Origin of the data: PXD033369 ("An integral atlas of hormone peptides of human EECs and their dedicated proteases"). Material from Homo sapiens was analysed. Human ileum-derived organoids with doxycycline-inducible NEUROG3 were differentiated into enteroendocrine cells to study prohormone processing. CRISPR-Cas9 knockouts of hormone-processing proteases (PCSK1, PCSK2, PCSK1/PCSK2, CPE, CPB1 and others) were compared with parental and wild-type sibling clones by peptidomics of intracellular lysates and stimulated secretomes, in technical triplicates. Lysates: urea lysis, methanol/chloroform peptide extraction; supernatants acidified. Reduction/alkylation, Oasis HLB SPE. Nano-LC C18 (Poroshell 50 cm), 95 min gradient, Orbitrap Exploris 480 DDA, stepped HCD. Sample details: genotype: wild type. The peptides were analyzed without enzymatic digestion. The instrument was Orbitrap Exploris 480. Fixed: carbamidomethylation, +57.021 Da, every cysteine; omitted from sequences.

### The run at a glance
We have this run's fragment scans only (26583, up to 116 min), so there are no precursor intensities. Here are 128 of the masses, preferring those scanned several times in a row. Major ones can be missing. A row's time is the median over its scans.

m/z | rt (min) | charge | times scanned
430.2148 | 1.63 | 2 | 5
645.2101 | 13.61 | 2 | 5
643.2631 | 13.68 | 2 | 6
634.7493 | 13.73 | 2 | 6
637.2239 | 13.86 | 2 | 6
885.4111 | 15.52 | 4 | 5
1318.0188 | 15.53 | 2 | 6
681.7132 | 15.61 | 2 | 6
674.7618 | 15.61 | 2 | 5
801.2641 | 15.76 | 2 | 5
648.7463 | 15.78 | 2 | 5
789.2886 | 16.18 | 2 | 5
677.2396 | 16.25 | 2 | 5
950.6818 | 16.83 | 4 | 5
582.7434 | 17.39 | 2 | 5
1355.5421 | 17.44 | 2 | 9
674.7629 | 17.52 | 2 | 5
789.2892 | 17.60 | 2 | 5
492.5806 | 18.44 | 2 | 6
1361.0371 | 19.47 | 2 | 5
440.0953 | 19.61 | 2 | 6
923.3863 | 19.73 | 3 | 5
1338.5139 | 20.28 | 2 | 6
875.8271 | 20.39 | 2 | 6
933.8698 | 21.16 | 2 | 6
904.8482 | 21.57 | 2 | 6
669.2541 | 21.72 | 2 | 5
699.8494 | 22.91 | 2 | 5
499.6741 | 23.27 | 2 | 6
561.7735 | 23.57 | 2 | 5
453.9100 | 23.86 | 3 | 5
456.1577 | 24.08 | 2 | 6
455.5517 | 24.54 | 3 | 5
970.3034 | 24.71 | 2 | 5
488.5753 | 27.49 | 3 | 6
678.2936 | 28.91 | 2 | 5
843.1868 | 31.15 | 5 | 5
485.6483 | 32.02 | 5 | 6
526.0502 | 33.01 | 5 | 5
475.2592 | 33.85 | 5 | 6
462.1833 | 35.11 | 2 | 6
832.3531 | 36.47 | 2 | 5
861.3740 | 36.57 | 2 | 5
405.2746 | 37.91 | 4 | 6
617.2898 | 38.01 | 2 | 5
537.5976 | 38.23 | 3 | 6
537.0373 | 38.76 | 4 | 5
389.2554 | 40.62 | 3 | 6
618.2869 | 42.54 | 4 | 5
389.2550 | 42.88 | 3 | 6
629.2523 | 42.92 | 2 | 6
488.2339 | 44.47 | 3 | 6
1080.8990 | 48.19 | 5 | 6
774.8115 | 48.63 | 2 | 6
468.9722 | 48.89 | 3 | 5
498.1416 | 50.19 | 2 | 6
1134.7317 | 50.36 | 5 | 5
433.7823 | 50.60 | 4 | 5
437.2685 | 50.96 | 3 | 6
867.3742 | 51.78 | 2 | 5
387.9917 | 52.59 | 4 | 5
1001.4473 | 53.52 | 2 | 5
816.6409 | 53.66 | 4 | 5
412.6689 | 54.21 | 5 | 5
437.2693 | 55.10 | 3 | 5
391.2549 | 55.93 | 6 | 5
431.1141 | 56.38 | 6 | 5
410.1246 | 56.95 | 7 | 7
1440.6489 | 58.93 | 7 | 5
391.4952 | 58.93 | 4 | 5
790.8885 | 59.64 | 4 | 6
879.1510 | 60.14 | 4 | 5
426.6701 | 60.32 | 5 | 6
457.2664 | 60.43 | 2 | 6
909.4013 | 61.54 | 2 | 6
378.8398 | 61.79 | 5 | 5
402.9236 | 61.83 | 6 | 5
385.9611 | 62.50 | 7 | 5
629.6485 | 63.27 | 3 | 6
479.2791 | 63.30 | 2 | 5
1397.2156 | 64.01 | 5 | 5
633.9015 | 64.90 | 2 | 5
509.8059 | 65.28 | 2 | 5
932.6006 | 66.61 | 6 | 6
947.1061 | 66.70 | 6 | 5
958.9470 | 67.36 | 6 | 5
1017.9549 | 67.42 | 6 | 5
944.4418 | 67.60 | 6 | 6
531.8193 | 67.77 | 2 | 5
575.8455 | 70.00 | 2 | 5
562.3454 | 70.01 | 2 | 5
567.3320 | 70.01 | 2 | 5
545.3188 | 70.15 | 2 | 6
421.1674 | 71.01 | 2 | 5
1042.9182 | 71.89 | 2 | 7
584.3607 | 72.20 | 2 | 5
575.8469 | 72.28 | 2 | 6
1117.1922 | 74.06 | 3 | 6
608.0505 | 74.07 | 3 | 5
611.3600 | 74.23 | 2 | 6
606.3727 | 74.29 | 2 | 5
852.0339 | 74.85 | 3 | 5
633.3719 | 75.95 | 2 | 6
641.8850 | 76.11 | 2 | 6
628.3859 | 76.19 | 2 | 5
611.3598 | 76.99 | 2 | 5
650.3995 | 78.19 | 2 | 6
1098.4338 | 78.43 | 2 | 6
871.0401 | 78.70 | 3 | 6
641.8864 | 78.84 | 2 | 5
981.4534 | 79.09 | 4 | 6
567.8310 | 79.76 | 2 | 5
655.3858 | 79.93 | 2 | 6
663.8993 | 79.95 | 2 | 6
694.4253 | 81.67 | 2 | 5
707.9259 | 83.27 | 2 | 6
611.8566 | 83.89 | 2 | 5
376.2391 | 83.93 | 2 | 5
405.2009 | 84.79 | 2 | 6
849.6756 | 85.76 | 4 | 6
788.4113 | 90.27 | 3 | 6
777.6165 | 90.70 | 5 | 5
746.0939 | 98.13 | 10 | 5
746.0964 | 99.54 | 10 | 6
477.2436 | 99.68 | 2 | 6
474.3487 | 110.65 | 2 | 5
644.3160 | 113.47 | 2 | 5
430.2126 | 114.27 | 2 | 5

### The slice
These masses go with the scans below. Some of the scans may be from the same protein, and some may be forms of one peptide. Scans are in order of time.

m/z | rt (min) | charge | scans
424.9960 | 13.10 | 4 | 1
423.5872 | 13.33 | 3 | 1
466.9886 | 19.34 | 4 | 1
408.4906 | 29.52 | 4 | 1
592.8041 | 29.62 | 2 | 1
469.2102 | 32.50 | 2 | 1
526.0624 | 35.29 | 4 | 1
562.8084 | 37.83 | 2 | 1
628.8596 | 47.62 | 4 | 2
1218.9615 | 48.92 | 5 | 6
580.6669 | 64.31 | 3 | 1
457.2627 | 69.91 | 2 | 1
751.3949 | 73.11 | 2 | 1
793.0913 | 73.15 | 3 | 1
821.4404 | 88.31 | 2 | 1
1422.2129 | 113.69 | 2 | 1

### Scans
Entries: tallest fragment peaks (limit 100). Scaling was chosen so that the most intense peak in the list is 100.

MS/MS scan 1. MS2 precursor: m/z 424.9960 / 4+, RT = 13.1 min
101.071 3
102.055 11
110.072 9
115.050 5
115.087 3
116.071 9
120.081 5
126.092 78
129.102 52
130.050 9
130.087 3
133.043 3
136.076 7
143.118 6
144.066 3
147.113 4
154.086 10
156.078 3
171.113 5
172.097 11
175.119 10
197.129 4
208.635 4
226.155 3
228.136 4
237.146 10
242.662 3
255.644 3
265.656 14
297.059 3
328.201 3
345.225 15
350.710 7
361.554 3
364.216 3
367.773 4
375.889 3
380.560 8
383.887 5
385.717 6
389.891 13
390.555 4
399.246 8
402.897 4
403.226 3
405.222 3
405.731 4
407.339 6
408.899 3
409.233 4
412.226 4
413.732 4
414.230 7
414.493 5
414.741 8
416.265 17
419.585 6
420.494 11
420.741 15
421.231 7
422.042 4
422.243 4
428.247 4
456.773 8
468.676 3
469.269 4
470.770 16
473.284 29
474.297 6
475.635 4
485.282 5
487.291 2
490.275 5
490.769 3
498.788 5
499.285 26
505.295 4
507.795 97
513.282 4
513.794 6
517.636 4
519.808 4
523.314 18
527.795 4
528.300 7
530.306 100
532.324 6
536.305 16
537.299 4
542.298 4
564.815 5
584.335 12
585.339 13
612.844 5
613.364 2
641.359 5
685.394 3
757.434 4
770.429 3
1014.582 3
Peptide matches:
- LGGVLGGAGQFPLGGVAAR (confidence 85%)
Explained peaks: y6 530.306, y5 473.284, y4 416.265, parent-17^4+ 420.741, y6^2+ 265.656, parent-18^4+ 420.494, y1 175.119, y5^2+ 237.146, a2 143.118, imm. F 120.081, b2 171.113, y6-17 513.282, b3 228.136, y4^2+ 208.635, imm. Q 101.071

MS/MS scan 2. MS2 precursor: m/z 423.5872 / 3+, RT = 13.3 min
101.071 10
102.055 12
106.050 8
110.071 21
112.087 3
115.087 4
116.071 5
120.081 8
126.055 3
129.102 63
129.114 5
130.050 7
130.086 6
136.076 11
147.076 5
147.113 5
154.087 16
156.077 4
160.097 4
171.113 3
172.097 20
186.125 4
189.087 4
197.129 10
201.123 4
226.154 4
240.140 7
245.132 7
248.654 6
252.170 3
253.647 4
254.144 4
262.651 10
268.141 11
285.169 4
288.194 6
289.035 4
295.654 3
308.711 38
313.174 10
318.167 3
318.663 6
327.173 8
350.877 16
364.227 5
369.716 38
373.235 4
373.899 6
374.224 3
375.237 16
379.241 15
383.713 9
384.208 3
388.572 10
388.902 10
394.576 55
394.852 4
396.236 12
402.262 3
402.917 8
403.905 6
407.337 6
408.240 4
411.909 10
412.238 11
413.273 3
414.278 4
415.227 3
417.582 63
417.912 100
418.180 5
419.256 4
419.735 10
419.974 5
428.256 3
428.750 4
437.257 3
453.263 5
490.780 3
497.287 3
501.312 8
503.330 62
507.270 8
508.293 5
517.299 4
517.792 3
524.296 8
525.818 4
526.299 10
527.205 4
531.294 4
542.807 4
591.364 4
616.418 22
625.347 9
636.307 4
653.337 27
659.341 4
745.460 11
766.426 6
Peptide matches:
- [-17.0265]-QRKQEIKRLS (confidence 99%)
Explained peaks: parent-17^3+ 417.912, parent-18^3+ 417.582, y4 503.330, y5^2+ 308.711, b5 653.337, y5 616.418, y3 375.237, b3 396.236, imm. E 102.055, y6 745.460, b2 268.141, imm. Q 101.071, b4^2+ 262.651, a5 625.347, b6^2+ 383.713, b5^2+ 327.173, b4 524.296, y8^2+ 501.312, y1 106.050, b4-17 507.270, b6 766.426, b5-17^2+ 318.663, imm. R 129.114, y6-18^2+ 364.227, b8-17^2+ 517.299, b5-17 636.307, b8^2+ 525.818, y6^2+ 373.235, y7-17^2+ 428.750, y2-18 201.123, b4-18^2+ 253.647, imm. R-17 112.087, b5-18^2+ 318.167, y7^2+ 437.257, y7-18^2+ 428.256, y4^2+ 252.170

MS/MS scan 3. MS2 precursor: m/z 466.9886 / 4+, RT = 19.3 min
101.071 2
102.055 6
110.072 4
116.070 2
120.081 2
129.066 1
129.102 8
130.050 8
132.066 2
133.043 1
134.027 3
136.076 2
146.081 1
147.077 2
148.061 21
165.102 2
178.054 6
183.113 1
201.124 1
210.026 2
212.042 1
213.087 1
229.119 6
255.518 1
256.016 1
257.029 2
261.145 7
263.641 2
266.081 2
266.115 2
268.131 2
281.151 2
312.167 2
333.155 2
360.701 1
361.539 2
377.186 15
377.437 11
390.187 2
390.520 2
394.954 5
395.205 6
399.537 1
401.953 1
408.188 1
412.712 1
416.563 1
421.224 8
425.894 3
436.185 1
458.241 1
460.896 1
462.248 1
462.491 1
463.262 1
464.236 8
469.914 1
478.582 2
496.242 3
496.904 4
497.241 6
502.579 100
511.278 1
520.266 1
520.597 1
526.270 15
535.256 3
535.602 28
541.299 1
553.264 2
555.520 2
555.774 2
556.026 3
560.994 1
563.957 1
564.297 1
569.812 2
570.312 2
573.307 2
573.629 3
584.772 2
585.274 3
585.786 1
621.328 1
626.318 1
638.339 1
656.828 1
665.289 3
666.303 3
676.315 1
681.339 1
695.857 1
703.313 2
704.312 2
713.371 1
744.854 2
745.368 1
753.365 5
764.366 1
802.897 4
Peptide matches:
- RREQRDPTVHDDVLE (confidence 99%)
Explained peaks: b12^3+ 502.579, b13^3+ 535.602, y1 148.061, y1-18 130.050, b11^3+ 464.236, b6^2+ 421.224, y2 261.145, imm. E 102.055, b12^2+ 753.365, imm. H 110.072, b13^2+ 802.897, b10^3+ 425.894, internal PTVHDD 665.289, b6^3+ 281.151, b12-17^2+ 744.854, b4 570.312, b9^2+ 569.812, imm. Q 101.071, internal TV 201.124, b6-17^2+ 412.712, b11^2+ 695.857, b10^2+ 638.339, parent-18^4+ 462.491, internal TV-18 183.113, internal DP 213.087

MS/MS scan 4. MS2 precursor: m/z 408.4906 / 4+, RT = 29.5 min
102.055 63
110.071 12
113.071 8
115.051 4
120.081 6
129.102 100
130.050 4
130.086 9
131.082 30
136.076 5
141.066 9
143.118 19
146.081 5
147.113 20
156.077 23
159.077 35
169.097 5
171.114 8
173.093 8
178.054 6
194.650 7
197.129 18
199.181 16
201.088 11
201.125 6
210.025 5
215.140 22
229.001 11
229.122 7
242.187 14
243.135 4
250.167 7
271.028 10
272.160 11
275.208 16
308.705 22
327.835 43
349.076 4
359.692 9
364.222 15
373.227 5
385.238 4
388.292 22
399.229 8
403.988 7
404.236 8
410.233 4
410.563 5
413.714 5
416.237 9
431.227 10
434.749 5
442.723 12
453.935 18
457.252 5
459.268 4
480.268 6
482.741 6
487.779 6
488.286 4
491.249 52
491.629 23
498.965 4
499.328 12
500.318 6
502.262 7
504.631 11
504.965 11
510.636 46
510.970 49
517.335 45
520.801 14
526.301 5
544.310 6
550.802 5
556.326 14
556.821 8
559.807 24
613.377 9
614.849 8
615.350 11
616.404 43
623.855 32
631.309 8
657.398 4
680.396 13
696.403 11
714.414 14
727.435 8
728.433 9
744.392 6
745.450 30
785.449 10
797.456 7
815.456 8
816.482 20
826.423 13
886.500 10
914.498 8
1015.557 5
Peptide matches:
- TGLIKGSGTAEVELKK (confidence 99%)
Explained peaks: y1-18 129.102, imm. E 102.055, y15^3+ iso1 510.970, y15^3+ 510.636, y4 517.335, y5 616.404, b2 159.077, y12^2+ 623.855, a2 131.082, y6 745.450, y11^2+ 559.807, y14^3+ 491.629, y3 388.292, y5^2+ 308.705, internal EL-28 215.140, y1 147.113, y7 816.482, internal GL-28 143.118, y13^3+ 453.935, y2 275.208, y6-18^2+ 364.222, internal IK 242.187, b8 714.414, y13^2+ 680.396, y4-18 499.328, internal AE 201.088, b8-18 696.403, b3 272.160, y12-18^2+ iso1 615.350, b10 886.500, y12^3+ 416.237, b2-18 141.066, y1-17 130.086, y6-18 727.435, b9 815.456, internal TA 173.093, parent-17^4+ 404.236, b9-18^2+ 399.229, internal GL 171.114, y12-18^2+ 614.849, parent-18^4+ 403.988, b9-18 797.456, y3^2+ 194.650, y4-18^2+ 250.167, y9^2+ 487.779, y11-18^2+ 550.802, y6^2+ 373.227, b10-18^2+ 434.749, b7 657.398, y8^2+ 459.268, internal EL 243.135

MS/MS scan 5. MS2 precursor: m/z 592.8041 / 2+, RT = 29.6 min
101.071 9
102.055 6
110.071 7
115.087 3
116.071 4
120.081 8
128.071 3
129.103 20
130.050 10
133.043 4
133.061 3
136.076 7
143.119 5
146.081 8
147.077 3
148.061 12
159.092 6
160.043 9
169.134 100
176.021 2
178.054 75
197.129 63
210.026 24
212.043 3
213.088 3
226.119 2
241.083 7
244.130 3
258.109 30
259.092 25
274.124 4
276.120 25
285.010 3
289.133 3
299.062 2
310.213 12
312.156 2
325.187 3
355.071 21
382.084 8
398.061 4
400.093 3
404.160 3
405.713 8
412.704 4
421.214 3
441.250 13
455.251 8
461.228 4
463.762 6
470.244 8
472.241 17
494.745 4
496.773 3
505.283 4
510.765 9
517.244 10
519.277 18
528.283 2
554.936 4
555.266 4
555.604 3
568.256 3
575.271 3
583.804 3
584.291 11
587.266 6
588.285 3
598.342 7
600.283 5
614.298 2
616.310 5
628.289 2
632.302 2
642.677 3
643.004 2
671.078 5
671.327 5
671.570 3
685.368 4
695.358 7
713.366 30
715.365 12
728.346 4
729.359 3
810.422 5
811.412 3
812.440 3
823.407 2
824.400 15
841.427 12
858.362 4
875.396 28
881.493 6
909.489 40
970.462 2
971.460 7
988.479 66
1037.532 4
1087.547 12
Peptide matches:
- PVLCKDPVQE (confidence 99%)
Explained peaks: a2 169.134, y8 988.479, b2 197.129, b8 909.489, b6 713.366, y2-18 258.109, y7 875.396, y2 276.120, y2-17 259.092, b9^2+ 519.277, y4 472.241, b3 310.213, y1 148.061, y9 1087.547, y6 715.365, parent-17^2+ 584.291, internal LCKD 517.244, y1-18 130.050, imm. Q 101.071, b9-17^2+ 510.765, b7^2+ 405.713, b8^2+ 455.251, b4 470.244, b5 598.342, b6-18 695.358, y8-17 971.460, y5 587.266, imm. E 102.055, a8 881.493, b7 810.422, y7-17 858.362, y8^2+ 494.745, imm. C(cam) 133.043, internal LC 274.124, a6 685.368, internal CKD 404.160, internal PVQ 325.187, internal DP 213.088, internal CK 289.133, parent-18^2+ 583.804, internal KD 244.130, y8-18 970.462, internal DPV 312.156

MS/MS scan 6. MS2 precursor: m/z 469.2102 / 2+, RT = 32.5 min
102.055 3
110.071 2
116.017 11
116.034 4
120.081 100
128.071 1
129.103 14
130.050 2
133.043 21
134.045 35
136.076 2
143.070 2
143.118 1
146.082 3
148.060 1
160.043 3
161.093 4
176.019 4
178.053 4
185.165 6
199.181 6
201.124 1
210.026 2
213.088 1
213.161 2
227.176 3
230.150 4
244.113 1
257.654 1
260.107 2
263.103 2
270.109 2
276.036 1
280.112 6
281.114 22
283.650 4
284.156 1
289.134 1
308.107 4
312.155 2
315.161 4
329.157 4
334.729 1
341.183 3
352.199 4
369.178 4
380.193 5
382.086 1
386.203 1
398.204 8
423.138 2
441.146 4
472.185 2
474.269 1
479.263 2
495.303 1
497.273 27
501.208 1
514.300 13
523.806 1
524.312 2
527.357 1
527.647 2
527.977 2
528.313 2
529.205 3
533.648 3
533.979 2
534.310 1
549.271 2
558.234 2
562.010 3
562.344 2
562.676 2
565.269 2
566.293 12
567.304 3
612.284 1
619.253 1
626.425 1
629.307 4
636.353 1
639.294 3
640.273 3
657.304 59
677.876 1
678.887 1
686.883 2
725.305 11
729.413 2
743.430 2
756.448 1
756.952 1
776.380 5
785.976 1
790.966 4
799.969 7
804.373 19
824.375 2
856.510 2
Peptide matches:
- KGPDVCFD (confidence 98%)
Explained peaks: imm. F 120.081, b6 657.304, y1 134.045, b5 497.273, y2 281.114, imm. C(cam) 133.043, b7 804.373, b4 398.204, internal CF-28 280.112, a7 776.380, b4-18 380.193, y3 441.146, b6^2+ 329.157, a6 629.307, y1-18 116.034, internal GPDV 369.178, internal CF 308.107, b6-18 639.294, b6-17 640.273, y3-18 423.138, b5-18 479.263, internal PDVC 472.185, internal PDV 312.155, y2-18 263.103, internal GPD 270.109, internal VC 260.107, internal PDVCF 619.253, internal PD 213.088

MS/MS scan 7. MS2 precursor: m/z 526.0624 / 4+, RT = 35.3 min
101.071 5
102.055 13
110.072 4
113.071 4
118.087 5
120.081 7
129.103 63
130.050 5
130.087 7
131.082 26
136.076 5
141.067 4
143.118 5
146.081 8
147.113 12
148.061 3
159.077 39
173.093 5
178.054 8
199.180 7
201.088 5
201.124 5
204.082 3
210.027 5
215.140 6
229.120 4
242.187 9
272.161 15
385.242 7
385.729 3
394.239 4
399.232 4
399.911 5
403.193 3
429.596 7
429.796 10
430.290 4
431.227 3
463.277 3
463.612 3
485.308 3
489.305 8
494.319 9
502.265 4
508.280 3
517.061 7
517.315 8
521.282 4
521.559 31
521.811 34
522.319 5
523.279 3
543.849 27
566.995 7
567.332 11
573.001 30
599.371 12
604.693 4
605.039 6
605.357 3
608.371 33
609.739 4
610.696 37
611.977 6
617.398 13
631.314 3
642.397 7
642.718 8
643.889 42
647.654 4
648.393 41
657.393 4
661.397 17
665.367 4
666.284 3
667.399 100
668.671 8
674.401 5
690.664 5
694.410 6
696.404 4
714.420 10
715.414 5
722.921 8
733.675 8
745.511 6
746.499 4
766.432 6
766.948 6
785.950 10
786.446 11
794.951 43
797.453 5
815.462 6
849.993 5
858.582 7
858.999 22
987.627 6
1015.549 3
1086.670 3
Against scan 4, the neutral mass is about 470.29 Da heavier. The peaks in common include scan 4's b2, b3, b7, b8, b9 and y1. Shifted by that mass, divided by the ion's charge: scan 4's y3 to 858.582 (y8 here), y3^2+ to 429.796 (y8^2+ here), y4 to 987.627 (y9 here), y5^2+ to 543.849 (y10^2+ here), y6^2+ to 608.371 (y11^2+ here).
Peptide matches:
- TGLIKGSGTAEVELKKGATLK (confidence 99%)
Explained peaks: y20^3+ 667.399, y1-18 129.103, y16^2+ 794.951, y12^2+ 643.889, y19^3+ 648.393, b2 159.077, y18^3+ 610.696, parent-17^4+ 521.811, y11^2+ 608.371, parent-18^4+ 521.559, y17^3+ 573.001, y10^2+ 543.849, a2 131.082, y17^2+ 858.999, b3 272.161, imm. E 102.055, y6 617.398, y1 147.113, y11-18^2+ 599.371, y16-17^2+ 786.446, y8^2+ 429.796, y16-18^2+ 785.950, b8 714.420, y9^2+ 494.319, y2-18 242.187, y5 489.305, y14^2+ 722.921, b4 385.242, y8 858.582, y12^3+ 429.596, y1-17 130.087, y15^2+ 766.432, b9 815.462, y9 987.627, internal TL 215.140, y13^2+ 694.410, internal TA 173.093, y17-18^2+ 849.993, b9-18 797.453, internal EV-28 201.124, internal AE 201.088, b9-18^2+ 399.232, b8-18 696.404, b7 657.393, b2-18 141.067, internal EV 229.120, y13^3+ iso1 463.612, y9-18^2+ 485.308, b11 1015.549, y13^3+ 463.277, b11^2+ 508.280

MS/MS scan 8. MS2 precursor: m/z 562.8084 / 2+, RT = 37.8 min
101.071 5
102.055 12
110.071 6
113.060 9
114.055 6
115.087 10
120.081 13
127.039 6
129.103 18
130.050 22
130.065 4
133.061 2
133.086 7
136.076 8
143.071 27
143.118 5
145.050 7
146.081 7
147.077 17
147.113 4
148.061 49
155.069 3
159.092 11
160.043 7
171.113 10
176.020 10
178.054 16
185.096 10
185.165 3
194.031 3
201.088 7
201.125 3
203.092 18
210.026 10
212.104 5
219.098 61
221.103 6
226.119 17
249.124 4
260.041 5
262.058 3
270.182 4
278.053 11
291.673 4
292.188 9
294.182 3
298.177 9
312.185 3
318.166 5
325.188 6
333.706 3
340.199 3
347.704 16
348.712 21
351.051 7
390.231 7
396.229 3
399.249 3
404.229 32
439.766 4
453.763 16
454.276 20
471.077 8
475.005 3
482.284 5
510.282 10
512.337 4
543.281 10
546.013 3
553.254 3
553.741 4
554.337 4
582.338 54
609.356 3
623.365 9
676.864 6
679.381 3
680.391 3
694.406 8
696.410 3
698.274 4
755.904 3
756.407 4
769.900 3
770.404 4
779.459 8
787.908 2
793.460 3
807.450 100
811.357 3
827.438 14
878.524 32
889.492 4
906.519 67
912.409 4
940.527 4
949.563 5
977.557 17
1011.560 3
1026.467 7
Peptide matches:
- [+42.0106]-AALRQPQVAE (confidence 99%)
Explained peaks: b7 807.450, b8 906.519, y2 219.098, b5 582.338, y1 148.061, b7^2+ 404.229, a8 878.524, y1-18 130.050, b4 454.276, b9 977.557, internal QP 226.119, b8^2+ 453.763, y7 827.438, imm. E 102.055, internal RQPQ 510.282, y5 543.281, internal VA 171.113, b2 185.096, b3 298.177, a7 779.459, y2-18 201.088, b1 114.055, internal PQV 325.188, y3 318.166, internal VA-28 143.118, imm. Q 101.071, a9 949.563, a3 270.182, y8 940.527, b5^2+ 291.673, b8-17 889.492, b6^2+ 340.199, internal PQVA 396.229, y9 1011.560

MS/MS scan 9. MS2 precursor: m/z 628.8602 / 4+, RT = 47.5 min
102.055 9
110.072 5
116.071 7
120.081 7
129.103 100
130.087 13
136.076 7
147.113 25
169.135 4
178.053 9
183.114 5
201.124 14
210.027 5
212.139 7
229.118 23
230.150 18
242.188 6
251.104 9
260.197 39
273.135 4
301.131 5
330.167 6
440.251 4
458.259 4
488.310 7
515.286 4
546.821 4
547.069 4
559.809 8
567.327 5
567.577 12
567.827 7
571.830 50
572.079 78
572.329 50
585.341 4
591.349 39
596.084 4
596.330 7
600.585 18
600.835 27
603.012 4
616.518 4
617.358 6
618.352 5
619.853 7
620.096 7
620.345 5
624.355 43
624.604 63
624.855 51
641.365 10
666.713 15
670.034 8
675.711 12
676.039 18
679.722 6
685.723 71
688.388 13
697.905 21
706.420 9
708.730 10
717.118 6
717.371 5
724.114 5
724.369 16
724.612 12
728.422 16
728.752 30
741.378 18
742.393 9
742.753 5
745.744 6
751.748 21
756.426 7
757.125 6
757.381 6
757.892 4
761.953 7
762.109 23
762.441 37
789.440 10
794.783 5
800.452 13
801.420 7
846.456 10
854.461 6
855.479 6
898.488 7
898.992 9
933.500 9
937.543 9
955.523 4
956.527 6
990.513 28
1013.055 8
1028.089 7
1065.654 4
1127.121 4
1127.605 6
Peptide matches:
- LDTKGPEIRTGLIKGSGTAEVELK (confidence 99%)
Explained peaks: y1-18 129.103, y22^4+ iso1 572.079, y20^3+ 685.723, parent-17^4+ 624.604, parent-17^4+ iso1 624.855, y22^4+ iso2 572.329, y22^4+ 571.830, parent-18^4+ 624.355, y17^3+ 591.349, y2 260.197, y22^3+ iso1 762.441, y21^3+ iso1 728.752, y10 990.513, y23^4+ iso1 600.835, y1 147.113, y22^3+ 762.109, b2 229.118, b22^3+ 751.748, b13^2+ 697.905, b7 741.378, y23^4+ 600.585, internal TK 230.150, y21^3+ 728.422, y19^3+ 666.713, a2 201.124, y1-17 130.087, y23^3+ 800.452, y6 688.388, b20^3+ 675.711, y8 846.456, b21^3+ 708.730, b12^2+ 641.365, y7 789.440, imm. E 102.055, y9 933.500, b20^2+ 1013.055, y11^2+ 559.809, y4 488.310, y20^2+ 1028.089, internal TK-18 212.139, b14^2+ 761.953, b8 854.461, b3 330.167, y5 617.358, y2-18 242.188, b22^2+ 1127.121, b5 515.286, b4 458.259, b4-18 440.251

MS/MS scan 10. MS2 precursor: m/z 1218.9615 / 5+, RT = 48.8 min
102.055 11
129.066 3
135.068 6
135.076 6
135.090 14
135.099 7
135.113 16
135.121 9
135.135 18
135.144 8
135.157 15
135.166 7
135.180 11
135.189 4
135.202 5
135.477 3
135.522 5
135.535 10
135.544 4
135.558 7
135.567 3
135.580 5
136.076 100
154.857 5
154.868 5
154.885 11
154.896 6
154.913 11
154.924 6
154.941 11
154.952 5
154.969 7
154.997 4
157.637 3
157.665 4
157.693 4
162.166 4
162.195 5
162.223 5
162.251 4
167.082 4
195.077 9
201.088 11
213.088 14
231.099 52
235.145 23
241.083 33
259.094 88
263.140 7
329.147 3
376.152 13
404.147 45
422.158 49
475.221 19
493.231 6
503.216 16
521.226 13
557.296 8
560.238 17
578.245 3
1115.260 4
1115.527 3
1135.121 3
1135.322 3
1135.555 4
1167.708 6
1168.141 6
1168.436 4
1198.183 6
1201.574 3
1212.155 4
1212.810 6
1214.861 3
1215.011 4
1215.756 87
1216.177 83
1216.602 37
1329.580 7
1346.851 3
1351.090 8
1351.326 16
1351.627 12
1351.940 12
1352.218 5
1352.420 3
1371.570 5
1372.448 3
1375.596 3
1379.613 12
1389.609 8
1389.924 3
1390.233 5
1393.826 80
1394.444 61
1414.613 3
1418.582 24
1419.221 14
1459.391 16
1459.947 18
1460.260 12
Peptide matches: unidentified

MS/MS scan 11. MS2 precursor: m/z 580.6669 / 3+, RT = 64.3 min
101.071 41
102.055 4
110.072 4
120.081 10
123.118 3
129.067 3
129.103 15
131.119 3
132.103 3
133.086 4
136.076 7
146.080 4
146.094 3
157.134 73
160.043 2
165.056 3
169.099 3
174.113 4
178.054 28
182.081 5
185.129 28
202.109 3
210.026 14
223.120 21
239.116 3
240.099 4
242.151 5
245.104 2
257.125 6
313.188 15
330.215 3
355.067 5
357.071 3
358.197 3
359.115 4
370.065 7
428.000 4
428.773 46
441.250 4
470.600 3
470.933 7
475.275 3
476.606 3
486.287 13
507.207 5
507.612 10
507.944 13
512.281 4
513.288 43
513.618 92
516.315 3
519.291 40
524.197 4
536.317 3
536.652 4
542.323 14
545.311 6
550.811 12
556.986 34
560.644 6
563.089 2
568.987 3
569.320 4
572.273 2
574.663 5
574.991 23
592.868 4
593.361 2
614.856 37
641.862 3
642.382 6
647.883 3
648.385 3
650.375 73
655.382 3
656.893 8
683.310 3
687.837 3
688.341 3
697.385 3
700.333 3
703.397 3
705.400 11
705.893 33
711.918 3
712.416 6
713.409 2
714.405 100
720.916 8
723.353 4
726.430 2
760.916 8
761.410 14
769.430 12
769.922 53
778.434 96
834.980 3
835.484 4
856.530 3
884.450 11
Peptide matches:
- ALQQAKEDLARLLRD (confidence 99%)
Explained peaks: y12^2+ 714.405, y13^2+ 778.434, y11^2+ 650.375, a2 157.134, y13-17^2+ 769.922, y7^2+ 428.773, imm. Q 101.071, y13^3+ 519.291, y10^2+ 614.856, y14^3+ 556.986, y12-17^2+ 705.893, b2 185.129, parent-17^3+ 574.991, b3 313.188, y8^2+ 486.287, y9^2+ 550.811, b7 769.430, y12-18^2+ 705.400, b8 884.450, internal QQ 257.125, internal LQ 242.151, parent-18^3+ 574.663, b5 512.281, y14^2+ iso1 835.484, imm. E 102.055, b4 441.250, y14^2+ 834.980, y12^3+ 476.606, y11-17^2+ 641.862, y4 516.315, y6-17 726.430

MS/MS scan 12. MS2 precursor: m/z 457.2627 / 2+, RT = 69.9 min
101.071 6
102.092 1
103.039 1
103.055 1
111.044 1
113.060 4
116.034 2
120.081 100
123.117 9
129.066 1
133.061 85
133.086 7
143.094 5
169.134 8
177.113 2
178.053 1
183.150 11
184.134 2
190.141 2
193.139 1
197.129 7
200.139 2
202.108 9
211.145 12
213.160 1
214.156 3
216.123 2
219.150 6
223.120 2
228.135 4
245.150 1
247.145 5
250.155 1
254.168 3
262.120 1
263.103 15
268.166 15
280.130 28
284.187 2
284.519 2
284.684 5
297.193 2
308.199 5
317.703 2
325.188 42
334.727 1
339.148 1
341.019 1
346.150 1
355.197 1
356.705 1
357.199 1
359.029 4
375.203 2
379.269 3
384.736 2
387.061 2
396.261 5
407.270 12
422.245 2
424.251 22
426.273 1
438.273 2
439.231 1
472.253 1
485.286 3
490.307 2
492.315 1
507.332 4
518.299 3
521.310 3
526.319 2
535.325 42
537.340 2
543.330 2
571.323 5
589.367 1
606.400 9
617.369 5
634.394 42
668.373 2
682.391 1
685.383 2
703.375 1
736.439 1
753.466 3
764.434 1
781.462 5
Peptide matches:
- PLPVQVFN (confidence 99%)
Explained peaks: imm. F 120.081, y1 133.061, b6 634.394, internal PVQ 325.188, b5 535.325, y2 280.130, y2-17 263.103, b4 407.270, b2 211.145, a2 183.150, a6 606.400, internal PV-28 169.134, internal PV 197.129, imm. Q 101.071, internal VF-28 219.150, b7 781.462, internal PVQVF 571.323, b3 308.199, internal VF 247.145, b6-17 617.369, internal VQ 228.135, a5 507.332, a7 753.466, a4 379.269, b5-17 518.299, internal LPVQ 438.273, internal VQ-28 200.139, internal QVF 375.203, y1-17 116.034, y6 703.375, b7-17 764.434, y2-18 262.120

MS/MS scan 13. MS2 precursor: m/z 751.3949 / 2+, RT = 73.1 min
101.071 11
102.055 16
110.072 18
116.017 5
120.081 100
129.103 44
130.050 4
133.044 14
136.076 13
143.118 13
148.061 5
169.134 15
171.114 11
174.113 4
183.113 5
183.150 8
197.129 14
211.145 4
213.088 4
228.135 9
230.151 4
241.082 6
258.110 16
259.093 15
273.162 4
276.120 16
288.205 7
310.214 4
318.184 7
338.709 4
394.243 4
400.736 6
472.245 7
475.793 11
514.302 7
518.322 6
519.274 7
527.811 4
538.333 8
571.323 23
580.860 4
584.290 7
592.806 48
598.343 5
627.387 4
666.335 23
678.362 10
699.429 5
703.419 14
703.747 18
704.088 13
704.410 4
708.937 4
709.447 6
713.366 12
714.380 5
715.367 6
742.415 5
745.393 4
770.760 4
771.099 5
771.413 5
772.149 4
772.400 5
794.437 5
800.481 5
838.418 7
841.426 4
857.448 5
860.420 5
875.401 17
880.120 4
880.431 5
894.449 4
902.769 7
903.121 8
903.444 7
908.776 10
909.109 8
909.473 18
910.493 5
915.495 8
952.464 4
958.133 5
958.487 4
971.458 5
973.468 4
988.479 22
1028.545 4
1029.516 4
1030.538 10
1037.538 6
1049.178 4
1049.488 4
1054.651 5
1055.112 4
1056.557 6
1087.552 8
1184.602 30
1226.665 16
Relative to scan 5, this peptide measures about 317.18 Da heavier. Shared peaks include scan 5's y1, y2, y4, y6, y7, y8 and y9. Moved by the same mass: scan 5's b2 to 514.302 (b5 here), b3 to 627.387 (b6 here), b6 to 1030.538 (b9 here), b8 to 1226.665 (b11 here).
Peptide matches:
- GIFPVLCKDPVQE (confidence 99%)
Explained peaks: imm. F 120.081, y10^2+ 592.806, y10 1184.602, y11^2+ 666.335, y8 988.479, y7 875.401, b11 1226.665, imm. E 102.055, y2 276.120, y2-18 258.110, internal PV-28 169.134, y2-17 259.093, imm. C(cam) 133.044, internal PV 197.129, a2 143.118, internal PVLCKD 713.366, b2 171.114, imm. Q 101.071, b9 1030.538, internal VQ 228.135, y9 1087.552, y10-17^2+ 584.290, y4 472.245, b5 514.302, b3 318.184, y6 715.367, y1 148.061, internal PVLCK 598.343, y12-17^2+ 714.380, y8-17 971.458, y1-18 130.050, internal PVL 310.214, b6 627.387, internal DP 213.088

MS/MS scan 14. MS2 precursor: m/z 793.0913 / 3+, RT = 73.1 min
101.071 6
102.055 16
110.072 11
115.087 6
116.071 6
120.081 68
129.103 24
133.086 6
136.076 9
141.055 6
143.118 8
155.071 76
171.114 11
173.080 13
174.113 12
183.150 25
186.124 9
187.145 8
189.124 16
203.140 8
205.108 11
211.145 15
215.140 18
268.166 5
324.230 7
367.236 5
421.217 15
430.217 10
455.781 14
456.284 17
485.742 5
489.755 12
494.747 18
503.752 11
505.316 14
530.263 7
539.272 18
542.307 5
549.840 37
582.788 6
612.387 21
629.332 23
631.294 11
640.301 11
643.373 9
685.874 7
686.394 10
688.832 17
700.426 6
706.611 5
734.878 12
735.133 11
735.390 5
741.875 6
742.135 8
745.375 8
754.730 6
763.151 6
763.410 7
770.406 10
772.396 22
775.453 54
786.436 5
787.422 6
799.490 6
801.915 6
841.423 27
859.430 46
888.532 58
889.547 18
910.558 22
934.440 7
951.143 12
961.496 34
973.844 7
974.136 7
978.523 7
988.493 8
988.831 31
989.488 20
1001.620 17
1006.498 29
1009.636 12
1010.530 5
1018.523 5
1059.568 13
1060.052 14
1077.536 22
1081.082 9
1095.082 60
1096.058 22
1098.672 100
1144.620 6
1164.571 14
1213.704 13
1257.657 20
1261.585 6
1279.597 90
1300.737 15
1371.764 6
Peptide matches:
- NVRTATESFASDPILYRPVAVA (confidence 99%)
Explained peaks: y10 1098.672, b12 1279.597, imm. F 120.081, b20^2+ 1095.082, y8 888.532, y7 775.453, b8 859.430, y10^2+ 549.840, b17^2+ 961.496, b9 1006.498, b8-18 841.423, internal PI-28 183.150, b7 772.396, b10 1077.536, y6 612.387, b10^2+ 539.272, b9-18^2+ 494.747, y9 1001.620, y5 456.284, b13^2+ 688.832, y2 189.124, imm. E 102.055, b8-18^2+ 421.217, y12 1300.737, internal PI 211.145, b11 1164.571, b19^2+ 1059.568, y11 1213.704, b9^2+ 503.752, y2-18 171.114, b12-18^2+ 631.294, b12^2+ 640.301, y13^2+ 686.394, b8^2+ 430.217, a2 186.124, imm. Y 136.076, b14^2+ 745.375, b9-18 988.493, b10-18^2+ 530.263, internal PIL 324.230, b12-18 1261.585, y13 1371.764, b11^2+ 582.788, b21^2+ 1144.620, b15^2+ 801.915, parent-17^3+ 787.422, internal PVA 268.166, b5 542.307, internal PVAV 367.236

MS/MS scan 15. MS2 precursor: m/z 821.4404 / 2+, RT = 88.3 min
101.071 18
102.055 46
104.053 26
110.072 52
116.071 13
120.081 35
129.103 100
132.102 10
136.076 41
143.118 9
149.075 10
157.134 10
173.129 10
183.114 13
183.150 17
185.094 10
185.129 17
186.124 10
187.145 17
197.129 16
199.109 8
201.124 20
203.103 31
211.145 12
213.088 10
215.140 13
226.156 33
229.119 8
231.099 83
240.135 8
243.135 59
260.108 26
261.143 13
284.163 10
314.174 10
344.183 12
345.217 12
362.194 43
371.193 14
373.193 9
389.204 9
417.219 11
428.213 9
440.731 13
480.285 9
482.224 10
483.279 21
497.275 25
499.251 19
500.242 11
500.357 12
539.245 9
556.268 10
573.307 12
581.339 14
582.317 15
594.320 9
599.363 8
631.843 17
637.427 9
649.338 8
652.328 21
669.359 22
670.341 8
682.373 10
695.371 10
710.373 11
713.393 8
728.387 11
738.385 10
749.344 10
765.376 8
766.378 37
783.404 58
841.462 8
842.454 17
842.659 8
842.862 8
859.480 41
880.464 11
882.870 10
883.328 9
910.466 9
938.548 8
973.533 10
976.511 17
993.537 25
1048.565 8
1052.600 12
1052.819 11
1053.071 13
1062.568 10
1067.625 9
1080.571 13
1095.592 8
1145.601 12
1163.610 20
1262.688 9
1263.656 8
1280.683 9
Peptide matches:
- LAENAGLNPISTVTEL (confidence 99%)
Explained peaks: y2-18 243.135, b8 783.404, imm. E 102.055, y3 362.194, y8 859.480, b8-17 766.378, b10 993.537, b7 669.359, b7-17 652.328, b12-18 1163.610, b5 499.251, b2 185.129, b10-17 976.511, b11 1080.571, y2 261.143, y3-18 344.183, b9 880.464, b11-18 1062.568, b3 314.174, b5-17 482.224, a2 157.134, y9 973.533, b6 556.268, y1 132.102, b13 1280.683, b13-18 1262.688, b4 428.213, b6-17 539.245, internal STVT 389.204, y8-18 841.462, y6 649.338, b13-17 1263.656, b8-18 765.376

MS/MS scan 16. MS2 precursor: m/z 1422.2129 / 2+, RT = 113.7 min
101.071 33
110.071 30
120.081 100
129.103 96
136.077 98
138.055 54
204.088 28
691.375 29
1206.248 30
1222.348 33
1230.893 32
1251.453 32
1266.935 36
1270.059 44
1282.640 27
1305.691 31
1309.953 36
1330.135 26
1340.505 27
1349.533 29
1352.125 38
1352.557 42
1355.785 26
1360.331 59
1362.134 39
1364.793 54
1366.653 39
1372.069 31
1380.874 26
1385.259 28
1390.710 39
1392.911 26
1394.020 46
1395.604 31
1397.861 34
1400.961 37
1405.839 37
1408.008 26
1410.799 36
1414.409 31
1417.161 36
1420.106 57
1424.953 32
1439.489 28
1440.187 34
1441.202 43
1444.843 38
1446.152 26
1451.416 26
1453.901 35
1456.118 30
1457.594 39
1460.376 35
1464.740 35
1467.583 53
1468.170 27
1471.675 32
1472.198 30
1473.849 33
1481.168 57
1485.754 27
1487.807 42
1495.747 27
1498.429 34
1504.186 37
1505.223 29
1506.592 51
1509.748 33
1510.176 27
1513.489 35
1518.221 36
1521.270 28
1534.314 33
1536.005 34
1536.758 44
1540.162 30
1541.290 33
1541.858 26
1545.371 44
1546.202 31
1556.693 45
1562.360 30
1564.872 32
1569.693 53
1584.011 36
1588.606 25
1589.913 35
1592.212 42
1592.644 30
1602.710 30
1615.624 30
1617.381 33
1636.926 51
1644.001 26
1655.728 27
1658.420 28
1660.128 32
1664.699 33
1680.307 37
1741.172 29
Peptide matches: unknown

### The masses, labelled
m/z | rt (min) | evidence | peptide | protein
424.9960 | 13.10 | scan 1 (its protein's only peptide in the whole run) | LGGVLGGAGQFPLGGVAAR | ELN (rests on one peptide)
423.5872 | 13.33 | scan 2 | [-17.0265]-QRKQEIKRLS | EPS8
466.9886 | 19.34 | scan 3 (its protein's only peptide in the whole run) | RREQRDPTVHDDVLE | PRKDC (rests on one peptide)
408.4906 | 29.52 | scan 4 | TGLIKGSGTAEVELKK | PKM
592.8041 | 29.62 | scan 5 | PVLCKDPVQE | PKM
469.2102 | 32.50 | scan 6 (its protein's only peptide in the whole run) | KGPDVCFD | CACNA2D1 (rests on one peptide)
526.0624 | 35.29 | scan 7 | TGLIKGSGTAEVELKKGATLK | PKM
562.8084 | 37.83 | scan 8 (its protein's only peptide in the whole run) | [+42.0106]-AALRQPQVAE | GALK1 (rests on one peptide)
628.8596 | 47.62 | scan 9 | LDTKGPEIRTGLIKGSGTAEVELK | PKM
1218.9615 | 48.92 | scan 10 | no label | -
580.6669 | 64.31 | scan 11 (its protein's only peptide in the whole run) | ALQQAKEDLARLLRD | KRT1 (or a close relative), a contaminant (rests on one peptide)
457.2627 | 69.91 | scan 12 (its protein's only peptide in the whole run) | PLPVQVFN | GPS1 (rests on one peptide)
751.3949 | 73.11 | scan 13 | GIFPVLCKDPVQE | PKM
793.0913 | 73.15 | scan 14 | NVRTATESFASDPILYRPVAVA | PKM
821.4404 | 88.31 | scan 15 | LAENAGLNPISTVTEL | CCT4
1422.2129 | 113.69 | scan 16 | no label | -

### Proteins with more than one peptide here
- Scans 4, 5, 7, 9, 13 and 14: 6 peptides of Pyruvate kinase PKM (PKM, P14618). These scans cover residues 90-141 and 468-480 of its 531 residues.